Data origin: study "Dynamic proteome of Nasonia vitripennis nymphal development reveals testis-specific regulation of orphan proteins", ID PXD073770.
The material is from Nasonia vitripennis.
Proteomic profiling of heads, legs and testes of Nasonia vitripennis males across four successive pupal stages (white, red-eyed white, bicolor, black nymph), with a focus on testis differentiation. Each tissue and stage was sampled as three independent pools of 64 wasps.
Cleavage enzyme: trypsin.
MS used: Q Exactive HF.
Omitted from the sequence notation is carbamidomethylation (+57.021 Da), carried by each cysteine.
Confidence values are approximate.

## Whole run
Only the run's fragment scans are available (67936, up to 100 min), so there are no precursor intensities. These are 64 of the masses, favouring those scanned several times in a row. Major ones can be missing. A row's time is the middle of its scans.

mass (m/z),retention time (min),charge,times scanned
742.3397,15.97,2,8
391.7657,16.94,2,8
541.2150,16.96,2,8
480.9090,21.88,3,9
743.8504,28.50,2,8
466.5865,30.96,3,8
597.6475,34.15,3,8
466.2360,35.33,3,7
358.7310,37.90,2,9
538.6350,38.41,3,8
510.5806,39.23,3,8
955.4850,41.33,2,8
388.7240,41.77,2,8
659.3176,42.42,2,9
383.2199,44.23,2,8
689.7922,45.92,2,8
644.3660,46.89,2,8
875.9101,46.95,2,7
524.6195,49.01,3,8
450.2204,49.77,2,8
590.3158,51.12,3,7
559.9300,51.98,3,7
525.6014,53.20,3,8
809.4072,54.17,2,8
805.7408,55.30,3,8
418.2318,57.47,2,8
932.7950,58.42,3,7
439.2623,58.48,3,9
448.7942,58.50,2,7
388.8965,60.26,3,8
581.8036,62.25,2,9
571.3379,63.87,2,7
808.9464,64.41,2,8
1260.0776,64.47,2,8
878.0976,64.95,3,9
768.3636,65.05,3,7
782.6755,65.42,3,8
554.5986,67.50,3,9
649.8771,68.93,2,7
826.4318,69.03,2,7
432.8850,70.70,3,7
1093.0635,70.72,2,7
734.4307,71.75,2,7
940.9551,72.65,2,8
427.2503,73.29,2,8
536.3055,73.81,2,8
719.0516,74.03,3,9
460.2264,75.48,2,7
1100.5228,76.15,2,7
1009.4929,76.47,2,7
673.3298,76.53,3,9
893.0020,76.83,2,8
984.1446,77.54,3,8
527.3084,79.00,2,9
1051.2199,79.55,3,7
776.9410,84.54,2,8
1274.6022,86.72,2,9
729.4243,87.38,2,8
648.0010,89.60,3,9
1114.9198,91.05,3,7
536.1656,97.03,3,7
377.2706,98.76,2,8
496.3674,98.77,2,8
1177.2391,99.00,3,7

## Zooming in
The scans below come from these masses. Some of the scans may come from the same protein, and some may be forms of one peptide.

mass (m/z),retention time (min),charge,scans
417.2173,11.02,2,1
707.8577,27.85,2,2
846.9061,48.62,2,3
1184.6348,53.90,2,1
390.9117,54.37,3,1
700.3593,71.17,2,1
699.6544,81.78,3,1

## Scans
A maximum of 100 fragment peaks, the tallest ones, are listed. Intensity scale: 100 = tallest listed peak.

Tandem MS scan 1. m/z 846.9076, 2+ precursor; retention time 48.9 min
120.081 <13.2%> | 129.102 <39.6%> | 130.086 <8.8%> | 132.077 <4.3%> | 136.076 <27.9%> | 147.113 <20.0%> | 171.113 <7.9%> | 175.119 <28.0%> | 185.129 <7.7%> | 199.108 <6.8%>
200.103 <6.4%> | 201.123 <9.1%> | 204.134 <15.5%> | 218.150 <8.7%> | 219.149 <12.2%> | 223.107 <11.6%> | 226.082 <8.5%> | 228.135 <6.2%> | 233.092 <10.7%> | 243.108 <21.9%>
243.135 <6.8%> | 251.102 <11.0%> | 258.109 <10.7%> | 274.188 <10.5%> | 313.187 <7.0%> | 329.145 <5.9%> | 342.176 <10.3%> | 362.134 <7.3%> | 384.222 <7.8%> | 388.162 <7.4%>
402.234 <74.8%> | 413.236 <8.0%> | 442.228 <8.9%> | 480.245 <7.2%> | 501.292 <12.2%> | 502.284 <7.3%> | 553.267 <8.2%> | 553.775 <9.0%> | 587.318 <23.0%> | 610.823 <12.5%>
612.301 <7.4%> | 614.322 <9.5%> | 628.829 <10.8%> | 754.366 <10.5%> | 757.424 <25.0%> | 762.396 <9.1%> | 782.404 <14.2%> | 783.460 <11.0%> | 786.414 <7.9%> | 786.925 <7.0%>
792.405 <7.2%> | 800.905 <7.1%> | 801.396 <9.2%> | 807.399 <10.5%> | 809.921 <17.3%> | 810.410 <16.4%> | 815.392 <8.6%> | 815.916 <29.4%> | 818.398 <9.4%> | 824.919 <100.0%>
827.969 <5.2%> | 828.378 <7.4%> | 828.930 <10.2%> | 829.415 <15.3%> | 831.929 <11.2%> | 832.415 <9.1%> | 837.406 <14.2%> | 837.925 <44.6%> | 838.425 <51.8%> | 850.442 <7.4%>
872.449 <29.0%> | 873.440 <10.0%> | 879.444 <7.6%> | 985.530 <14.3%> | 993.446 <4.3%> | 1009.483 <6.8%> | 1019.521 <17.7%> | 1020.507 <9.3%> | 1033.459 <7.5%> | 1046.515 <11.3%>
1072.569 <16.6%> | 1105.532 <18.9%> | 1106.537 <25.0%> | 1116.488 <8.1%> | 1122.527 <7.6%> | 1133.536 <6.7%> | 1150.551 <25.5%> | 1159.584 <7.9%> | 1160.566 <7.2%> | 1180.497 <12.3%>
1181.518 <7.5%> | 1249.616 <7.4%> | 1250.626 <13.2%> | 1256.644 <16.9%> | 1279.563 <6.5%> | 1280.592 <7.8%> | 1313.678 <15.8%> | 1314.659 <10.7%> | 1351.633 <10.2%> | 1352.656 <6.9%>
Peaks accounted for: 147.113 = y1; 204.134 = y2; 402.234 = y4; 587.318 = y6; 757.424 = y8; 872.449 = y9; 985.530 = y10; 1072.569 = y11; 1159.584 = y12; 1256.644 = y13; 628.829 = y13++; 1313.678 = y14; 251.102 = b2; 129.102 = y1-H2O; 130.086 = y1-NH3; 384.222 = y4-H2O; 233.092 = b2-H2O; 362.134 = b3-H2O; 223.107 = a2; 228.135 = internal GLG; 329.145 = internal GPSS; 136.076 = imm Y
Possible peptides:
#1 YSEGPSSLDGLGQPTGK [99%]

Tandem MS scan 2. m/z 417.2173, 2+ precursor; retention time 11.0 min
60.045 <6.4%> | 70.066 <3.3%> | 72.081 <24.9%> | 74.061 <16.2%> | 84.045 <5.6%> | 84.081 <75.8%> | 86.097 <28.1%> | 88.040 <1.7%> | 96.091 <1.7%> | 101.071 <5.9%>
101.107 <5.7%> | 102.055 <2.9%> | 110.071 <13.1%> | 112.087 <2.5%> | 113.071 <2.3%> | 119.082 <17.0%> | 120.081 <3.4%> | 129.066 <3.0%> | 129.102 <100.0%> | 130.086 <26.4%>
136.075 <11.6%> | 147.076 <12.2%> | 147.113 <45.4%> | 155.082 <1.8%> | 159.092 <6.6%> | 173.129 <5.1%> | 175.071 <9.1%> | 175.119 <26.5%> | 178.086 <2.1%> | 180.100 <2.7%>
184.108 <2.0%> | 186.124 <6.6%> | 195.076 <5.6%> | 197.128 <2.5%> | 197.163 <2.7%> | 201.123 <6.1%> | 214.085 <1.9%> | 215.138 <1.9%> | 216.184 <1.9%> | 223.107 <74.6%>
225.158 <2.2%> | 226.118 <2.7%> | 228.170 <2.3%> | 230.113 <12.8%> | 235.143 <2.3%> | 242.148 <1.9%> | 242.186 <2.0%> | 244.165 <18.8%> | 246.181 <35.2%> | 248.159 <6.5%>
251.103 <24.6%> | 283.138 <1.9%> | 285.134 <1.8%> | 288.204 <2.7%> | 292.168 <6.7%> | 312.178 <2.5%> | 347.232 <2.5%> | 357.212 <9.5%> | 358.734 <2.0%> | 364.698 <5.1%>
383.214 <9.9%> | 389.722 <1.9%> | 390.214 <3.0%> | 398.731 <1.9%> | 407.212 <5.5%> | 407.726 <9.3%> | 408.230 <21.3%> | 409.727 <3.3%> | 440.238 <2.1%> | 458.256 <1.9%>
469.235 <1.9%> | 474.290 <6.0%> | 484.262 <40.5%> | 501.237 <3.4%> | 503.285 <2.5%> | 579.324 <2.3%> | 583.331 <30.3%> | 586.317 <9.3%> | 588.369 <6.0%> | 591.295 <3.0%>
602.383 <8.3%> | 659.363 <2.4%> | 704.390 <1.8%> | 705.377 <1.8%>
Peaks accounted for: 175.119 = y1; 312.178 = y2; 383.214 = y3; 484.262 = y4; 583.331 = y5; 292.168 = y5++; 251.103 = b2; 364.698 = y6-H2O++; 60.045 = a1; 223.107 = a2; 72.081 = imm V; 74.061 = imm T; 110.071 = imm H; 112.087 = imm R-NH3; 136.075 = imm Y
Possible peptides:
#1 SYVTAHR [95%]

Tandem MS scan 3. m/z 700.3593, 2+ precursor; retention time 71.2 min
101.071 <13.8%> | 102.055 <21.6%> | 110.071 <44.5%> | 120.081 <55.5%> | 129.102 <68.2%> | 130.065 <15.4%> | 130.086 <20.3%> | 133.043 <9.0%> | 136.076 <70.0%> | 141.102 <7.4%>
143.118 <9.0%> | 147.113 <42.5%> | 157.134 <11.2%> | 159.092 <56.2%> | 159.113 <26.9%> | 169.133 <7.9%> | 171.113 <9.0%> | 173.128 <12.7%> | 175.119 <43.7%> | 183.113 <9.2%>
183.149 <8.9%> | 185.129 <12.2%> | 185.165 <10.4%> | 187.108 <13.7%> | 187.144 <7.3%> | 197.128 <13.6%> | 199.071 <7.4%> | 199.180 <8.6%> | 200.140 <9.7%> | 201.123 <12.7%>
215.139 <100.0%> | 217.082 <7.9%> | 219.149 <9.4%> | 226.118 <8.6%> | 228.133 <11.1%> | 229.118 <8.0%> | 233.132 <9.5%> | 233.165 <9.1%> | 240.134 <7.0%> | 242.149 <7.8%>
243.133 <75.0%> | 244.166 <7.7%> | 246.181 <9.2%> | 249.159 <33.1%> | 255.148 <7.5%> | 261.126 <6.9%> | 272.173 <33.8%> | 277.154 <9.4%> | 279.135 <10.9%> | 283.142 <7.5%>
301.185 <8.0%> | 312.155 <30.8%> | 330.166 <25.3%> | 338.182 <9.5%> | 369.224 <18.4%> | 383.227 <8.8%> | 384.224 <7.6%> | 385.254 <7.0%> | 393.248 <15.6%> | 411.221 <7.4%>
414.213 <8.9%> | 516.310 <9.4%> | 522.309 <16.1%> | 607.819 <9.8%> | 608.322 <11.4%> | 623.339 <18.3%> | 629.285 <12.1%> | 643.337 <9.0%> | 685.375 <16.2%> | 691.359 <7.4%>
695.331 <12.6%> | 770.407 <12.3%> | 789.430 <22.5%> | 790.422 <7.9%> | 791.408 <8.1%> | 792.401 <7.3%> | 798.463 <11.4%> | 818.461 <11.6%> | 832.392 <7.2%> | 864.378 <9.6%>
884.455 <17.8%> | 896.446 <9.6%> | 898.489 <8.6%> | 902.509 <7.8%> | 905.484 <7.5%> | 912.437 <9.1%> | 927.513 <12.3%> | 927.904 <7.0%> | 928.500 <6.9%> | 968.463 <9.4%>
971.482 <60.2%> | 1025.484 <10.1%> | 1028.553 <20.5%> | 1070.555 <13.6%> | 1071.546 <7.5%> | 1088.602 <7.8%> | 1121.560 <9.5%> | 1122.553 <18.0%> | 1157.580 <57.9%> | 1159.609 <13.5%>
Peaks accounted for: 147.113 = y1; 246.181 = y2; 393.248 = y3; 623.339 = y5; 770.407 = y6; 884.455 = y7; 971.482 = y8; 1070.555 = y9; 1157.580 = y10; 243.133 = b2; 330.166 = b3; 129.102 = y1-H2O; 130.086 = y1-NH3; 312.155 = b3-H2O; 411.221 = b4-H2O; 215.139 = a2; 691.359 = p-H2O++; 102.055 = imm E; 120.081 = imm F
Possible peptides:
#1 LESVSNFTEFVK [99%]

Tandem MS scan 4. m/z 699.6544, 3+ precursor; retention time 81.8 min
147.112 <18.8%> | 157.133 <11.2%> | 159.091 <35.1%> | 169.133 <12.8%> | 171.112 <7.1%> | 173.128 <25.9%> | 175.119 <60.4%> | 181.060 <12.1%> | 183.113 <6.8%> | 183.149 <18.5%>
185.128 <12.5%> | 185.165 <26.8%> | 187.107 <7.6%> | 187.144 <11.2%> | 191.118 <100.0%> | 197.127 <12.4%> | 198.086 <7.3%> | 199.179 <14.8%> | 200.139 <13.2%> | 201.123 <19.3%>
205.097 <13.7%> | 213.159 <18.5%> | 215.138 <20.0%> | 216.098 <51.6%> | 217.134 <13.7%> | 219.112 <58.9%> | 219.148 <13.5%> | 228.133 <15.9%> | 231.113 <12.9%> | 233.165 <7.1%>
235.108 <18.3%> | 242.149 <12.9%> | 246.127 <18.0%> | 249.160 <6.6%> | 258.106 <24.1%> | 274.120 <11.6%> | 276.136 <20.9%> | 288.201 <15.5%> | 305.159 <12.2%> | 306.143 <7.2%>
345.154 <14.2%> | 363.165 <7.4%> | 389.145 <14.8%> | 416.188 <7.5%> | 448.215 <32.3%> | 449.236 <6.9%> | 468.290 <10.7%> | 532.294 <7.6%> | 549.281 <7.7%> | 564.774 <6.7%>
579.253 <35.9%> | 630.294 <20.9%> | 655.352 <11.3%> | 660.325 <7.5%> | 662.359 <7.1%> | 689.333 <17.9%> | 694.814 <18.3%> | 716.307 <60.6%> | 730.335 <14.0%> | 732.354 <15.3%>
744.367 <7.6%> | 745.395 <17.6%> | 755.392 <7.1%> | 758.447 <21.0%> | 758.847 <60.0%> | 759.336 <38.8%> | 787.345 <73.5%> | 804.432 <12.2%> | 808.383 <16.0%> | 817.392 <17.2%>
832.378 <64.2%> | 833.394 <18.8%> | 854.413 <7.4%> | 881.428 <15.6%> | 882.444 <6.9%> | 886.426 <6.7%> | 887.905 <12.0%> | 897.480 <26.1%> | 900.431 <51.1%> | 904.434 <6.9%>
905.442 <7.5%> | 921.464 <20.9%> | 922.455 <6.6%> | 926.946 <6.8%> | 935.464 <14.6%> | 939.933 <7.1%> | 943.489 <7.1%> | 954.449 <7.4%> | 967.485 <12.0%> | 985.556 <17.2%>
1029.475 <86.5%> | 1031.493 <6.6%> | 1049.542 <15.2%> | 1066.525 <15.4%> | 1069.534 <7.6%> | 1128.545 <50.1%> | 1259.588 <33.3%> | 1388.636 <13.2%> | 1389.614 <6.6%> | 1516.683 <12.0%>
Peaks accounted for: 175.119 = y1; 448.215 = y4; 579.253 = y5; 716.307 = y6; 787.345 = y7; 900.431 = y8; 1029.475 = y9; 1128.545 = y10; 564.774 = y10++; 1259.588 = y11; 630.294 = y11++; 1388.636 = y12; 694.814 = y12++; 730.335 = y13++; 1516.683 = y14; 758.847 = y14++; 832.378 = y15++; 939.933 = y17++; 219.112 = b2; 306.143 = b3; 216.098 = y4-NH3++; 887.905 = y16-NH3++; 416.188 = b4-H2O; 191.118 = a2; 157.133 = internal LA-CO; 185.128 = internal LA; 205.097 = internal FG; 235.108 = internal FS; 258.106 = internal GAE; 345.154 = internal FSQ-H2O; 363.165 = internal FSQ; 389.145 = internal GAEM
Possible peptides:
#1 AFSQFGAEMVELAHMTGDR [99%]

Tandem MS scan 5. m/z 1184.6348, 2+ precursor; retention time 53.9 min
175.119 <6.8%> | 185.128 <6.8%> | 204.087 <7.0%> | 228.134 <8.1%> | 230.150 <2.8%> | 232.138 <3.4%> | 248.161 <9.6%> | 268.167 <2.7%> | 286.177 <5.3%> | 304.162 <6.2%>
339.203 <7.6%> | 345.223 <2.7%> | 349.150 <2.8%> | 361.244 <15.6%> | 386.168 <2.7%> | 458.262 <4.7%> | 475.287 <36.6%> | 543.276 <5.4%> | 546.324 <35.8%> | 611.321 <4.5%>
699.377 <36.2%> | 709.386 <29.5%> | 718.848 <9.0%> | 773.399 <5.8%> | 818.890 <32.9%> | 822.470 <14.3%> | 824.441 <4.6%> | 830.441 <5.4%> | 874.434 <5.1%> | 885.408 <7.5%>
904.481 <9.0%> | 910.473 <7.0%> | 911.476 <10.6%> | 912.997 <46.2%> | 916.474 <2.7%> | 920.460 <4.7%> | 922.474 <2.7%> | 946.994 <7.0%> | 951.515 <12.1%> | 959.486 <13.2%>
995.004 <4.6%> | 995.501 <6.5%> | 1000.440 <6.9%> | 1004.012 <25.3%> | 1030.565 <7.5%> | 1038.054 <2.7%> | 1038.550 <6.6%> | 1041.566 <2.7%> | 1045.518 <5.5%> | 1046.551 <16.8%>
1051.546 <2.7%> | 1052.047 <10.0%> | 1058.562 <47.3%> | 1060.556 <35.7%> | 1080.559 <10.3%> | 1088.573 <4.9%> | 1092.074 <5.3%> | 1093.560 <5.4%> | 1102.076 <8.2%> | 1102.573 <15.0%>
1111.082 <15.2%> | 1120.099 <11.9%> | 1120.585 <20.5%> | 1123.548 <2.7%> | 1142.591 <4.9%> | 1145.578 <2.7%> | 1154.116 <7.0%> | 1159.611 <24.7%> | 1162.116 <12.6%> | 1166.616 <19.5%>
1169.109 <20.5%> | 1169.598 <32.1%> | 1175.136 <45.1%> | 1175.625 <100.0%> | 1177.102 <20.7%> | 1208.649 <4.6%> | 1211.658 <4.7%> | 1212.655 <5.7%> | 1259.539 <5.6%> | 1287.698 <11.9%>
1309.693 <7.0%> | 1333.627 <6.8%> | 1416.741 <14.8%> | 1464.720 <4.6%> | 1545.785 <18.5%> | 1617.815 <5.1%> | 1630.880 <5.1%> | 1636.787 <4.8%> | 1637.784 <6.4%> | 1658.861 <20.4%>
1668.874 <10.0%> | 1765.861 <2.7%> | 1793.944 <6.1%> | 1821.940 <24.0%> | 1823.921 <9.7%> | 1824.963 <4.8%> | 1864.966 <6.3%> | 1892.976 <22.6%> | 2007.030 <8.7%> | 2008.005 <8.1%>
Peaks accounted for: -
Possible peptides: none found
Several fragments fit a peptide of similar m/z: AITAADRPYVTKEELYANLTK, 2+, precursor 1184.13. Ions: 185.128 = b2; 248.161 = y2; 286.177 = b3; 361.244 = y3; 475.287 = y4; 543.276 = b6; 546.324 = y5; 699.377 = b7; 709.386 = y6; 822.470 = y7; 951.515 = y8; 1058.562 = b10; 1080.559 = y9; 1159.611 = b11; 1208.649 = y10; 1287.698 = b12; 1309.693 = y11; 1416.741 = b13; 1545.785 = b14; 1668.874 = y14; 1821.940 = b16; 1892.976 = b17; 2007.030 = b18

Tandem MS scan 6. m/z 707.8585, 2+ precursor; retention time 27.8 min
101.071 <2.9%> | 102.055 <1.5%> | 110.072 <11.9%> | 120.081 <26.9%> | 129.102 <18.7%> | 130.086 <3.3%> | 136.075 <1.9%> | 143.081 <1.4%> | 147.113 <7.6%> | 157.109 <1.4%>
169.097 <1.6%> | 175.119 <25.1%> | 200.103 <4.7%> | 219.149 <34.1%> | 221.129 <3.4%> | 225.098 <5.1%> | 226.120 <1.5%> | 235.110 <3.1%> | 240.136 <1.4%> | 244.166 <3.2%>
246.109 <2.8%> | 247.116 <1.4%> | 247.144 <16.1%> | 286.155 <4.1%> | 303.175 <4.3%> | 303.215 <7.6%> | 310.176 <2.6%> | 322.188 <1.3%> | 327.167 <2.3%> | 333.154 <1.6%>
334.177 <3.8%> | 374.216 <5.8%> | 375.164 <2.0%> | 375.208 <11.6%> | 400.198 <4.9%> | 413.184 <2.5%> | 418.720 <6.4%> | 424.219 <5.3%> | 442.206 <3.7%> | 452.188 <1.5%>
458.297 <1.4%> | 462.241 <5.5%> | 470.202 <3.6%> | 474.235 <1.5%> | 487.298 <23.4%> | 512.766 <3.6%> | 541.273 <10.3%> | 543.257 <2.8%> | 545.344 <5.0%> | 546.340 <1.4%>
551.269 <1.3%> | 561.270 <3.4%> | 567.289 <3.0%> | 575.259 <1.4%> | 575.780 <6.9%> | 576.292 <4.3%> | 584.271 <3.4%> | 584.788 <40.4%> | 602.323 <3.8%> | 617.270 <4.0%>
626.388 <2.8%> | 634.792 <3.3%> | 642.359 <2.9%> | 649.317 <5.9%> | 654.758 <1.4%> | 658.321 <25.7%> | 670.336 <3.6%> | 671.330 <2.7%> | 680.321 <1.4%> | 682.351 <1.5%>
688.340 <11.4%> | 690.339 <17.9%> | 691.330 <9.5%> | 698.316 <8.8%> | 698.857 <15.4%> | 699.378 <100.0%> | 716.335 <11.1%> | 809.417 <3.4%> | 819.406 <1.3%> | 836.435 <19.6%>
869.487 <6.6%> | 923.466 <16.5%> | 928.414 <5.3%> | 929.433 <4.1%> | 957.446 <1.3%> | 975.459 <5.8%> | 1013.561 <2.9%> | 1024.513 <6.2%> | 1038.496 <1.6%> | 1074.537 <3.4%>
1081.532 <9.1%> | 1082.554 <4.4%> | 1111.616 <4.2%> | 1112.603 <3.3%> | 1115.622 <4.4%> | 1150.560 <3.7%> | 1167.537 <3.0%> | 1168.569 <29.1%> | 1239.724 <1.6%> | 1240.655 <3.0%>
Peaks accounted for: 175.119 = y1; 303.175 = y2; 374.216 = y3; 487.298 = y4; 602.323 = y5; 699.378 = y6; 836.435 = y7; 418.720 = y7++; 923.466 = y8; 462.241 = y8++; 1024.513 = y9; 512.766 = y9++; 1081.532 = y10; 541.273 = y10++; 1168.569 = y11; 584.788 = y11++; 658.321 = y12++; 247.144 = b2; 334.177 = b3; 716.335 = b7; 928.414 = b9; 157.109 = y1-H2O; 682.351 = y6-NH3; 819.406 = y7-NH3; 1150.560 = y11-H2O; 575.780 = y11-H2O++; 649.317 = y12-H2O++; 474.235 = b5-H2O; 561.270 = b6-H2O; 219.149 = a2; 688.340 = a7; 698.857 = p-H2O++; 200.103 = internal AQ; 225.098 = internal SH; 246.109 = internal SGT; 101.071 = imm Q; 110.072 = imm H; 120.081 = imm F
Possible peptides:
#1 VFSGTSHPDLAQR [99%]

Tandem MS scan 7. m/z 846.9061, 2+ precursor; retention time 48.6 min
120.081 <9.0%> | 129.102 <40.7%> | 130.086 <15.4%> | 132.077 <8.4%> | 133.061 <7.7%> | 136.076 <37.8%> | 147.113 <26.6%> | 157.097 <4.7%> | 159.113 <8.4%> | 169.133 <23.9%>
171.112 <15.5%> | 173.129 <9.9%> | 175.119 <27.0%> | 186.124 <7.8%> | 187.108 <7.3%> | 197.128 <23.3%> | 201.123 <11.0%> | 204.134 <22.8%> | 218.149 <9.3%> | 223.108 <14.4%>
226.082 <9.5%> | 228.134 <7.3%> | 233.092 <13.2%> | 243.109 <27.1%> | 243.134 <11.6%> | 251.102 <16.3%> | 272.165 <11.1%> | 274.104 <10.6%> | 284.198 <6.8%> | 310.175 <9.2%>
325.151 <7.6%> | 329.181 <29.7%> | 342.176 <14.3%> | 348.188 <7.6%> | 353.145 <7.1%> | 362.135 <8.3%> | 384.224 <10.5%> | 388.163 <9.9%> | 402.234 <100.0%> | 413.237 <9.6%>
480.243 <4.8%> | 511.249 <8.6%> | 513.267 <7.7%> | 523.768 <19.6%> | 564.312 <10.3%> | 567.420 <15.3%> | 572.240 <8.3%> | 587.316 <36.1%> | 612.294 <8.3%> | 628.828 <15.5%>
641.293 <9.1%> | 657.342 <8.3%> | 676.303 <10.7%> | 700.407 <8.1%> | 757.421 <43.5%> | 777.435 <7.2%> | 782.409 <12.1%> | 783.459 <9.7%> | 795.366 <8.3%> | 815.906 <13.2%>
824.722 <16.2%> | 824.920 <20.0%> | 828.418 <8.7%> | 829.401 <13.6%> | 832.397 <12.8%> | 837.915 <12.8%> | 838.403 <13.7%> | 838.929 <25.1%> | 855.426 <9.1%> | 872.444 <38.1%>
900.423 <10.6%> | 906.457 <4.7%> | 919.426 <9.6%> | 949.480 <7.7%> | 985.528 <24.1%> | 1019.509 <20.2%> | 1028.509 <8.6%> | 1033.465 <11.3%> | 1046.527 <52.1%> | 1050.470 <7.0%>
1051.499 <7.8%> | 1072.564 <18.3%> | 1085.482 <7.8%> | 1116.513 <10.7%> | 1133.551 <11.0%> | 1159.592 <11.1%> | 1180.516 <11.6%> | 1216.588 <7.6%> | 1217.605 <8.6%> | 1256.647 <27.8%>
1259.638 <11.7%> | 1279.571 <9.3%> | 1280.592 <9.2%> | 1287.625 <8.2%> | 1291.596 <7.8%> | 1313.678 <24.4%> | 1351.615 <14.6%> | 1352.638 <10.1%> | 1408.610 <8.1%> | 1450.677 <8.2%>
Same precursor as scan 1 and at about the same time. Recurring here: that scan's y8, y9, y10, y11, y12, y13, y13++ and y14.
Peaks accounted for: 147.113 = y1; 204.134 = y2; 402.234 = y4; 587.316 = y6; 700.407 = y7; 757.421 = y8; 872.444 = y9; 985.528 = y10; 1072.564 = y11; 1159.592 = y12; 1256.647 = y13; 628.828 = y13++; 1313.678 = y14; 657.342 = y14++; 251.102 = b2; 1291.596 = b13; 129.102 = y1-H2O; 130.086 = y1-NH3; 186.124 = y2-H2O; 187.108 = y2-NH3; 384.224 = y4-H2O; 513.267 = y5-NH3; 855.426 = y9-NH3; 233.092 = b2-H2O; 362.135 = b3-H2O; 223.108 = a2; 837.915 = p-H2O++; 838.403 = p-NH3++; 228.134 = internal GLG; 274.104 = internal SEG; 136.076 = imm Y
Possible peptides:
#1 YSEGPSSLDGLGQPTGK [99%]

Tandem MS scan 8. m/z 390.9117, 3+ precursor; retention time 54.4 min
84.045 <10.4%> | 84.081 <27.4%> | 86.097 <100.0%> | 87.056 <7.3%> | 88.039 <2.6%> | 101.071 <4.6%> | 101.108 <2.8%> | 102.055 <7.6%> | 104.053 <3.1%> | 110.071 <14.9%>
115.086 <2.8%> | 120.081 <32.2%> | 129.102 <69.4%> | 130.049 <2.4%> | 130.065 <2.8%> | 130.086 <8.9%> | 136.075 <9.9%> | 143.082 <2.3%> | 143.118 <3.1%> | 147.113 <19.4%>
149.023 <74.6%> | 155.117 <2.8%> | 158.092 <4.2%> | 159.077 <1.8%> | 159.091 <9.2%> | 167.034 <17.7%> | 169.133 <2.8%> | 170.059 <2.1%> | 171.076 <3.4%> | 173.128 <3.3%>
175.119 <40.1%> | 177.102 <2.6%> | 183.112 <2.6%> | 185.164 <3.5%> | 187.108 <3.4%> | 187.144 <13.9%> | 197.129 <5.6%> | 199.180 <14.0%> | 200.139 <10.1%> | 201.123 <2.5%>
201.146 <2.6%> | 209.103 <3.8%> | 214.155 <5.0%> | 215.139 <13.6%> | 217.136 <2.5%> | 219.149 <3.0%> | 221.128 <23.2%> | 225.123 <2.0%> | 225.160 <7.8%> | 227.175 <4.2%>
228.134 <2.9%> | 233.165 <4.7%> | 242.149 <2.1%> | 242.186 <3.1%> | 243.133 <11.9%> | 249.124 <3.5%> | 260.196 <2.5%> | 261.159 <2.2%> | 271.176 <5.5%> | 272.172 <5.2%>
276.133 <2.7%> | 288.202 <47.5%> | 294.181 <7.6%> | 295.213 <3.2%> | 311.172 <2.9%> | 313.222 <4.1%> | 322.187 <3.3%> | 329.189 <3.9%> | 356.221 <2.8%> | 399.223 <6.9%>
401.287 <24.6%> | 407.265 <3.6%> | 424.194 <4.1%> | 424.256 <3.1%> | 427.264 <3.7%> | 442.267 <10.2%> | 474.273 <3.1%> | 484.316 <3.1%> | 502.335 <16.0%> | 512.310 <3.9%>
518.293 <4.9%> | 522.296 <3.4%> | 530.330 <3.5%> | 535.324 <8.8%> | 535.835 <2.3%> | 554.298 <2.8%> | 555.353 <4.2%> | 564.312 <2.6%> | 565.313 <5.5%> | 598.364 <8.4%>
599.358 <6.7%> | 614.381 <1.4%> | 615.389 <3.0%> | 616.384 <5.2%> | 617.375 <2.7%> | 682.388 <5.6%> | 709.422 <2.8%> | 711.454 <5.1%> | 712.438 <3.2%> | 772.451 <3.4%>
Peaks accounted for: 175.119 = y1; 288.202 = y2; 401.287 = y3; 201.146 = y3++; 502.335 = y4; 616.384 = y5; 200.139 = b2; 313.222 = b3; 442.267 = b4; 555.353 = b5; 158.092 = y1-NH3; 271.176 = y2-NH3; 598.364 = y5-H2O; 711.454 = y6-H2O; 712.438 = y6-NH3; 183.112 = b2-NH3; 295.213 = b3-H2O; 424.256 = b4-H2O; 356.221 = internal LEL; 84.045 = imm E-H2O; 84.081 = imm K-NH3; 86.097 = imm L/I; 87.056 = imm N; 101.108 = imm K; 102.055 = imm E
Possible peptides:
#1 AKLELNTLLR [99%]

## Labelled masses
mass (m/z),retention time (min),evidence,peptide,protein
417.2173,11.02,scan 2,SYVTAHR,C2H2-type domain-containing protein (A0A7M7IMT7)
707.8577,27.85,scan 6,VFSGTSHPDLAQR,ribose-phosphate diphosphokinase (A0A7M7IR62)
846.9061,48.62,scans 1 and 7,YSEGPSSLDGLGQPTGK,C2H2-type domain-containing protein (A0A7M7IMT7)
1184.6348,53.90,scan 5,unassigned,-
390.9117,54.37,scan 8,AKLELNTLLR,Alpha-catulin (A0A7M7H240)
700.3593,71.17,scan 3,LESVSNFTEFVK,Alpha-catulin (A0A7M7H240)
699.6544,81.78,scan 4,AFSQFGAEMVELAHMTGDR,Alpha-catulin (A0A7M7H240)

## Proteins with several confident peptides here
- Scans 1, 2 and 7: 2 peptides of C2H2-type domain-containing protein (A0A7M7IMT7). These scans cover residues 252-258 and 354-370 of its 401 residues.
- Scans 3, 4 and 8: 3 peptides of Alpha-catulin (A0A7M7H240). These scans cover residues 198-228 and 383-392 of its 912 residues.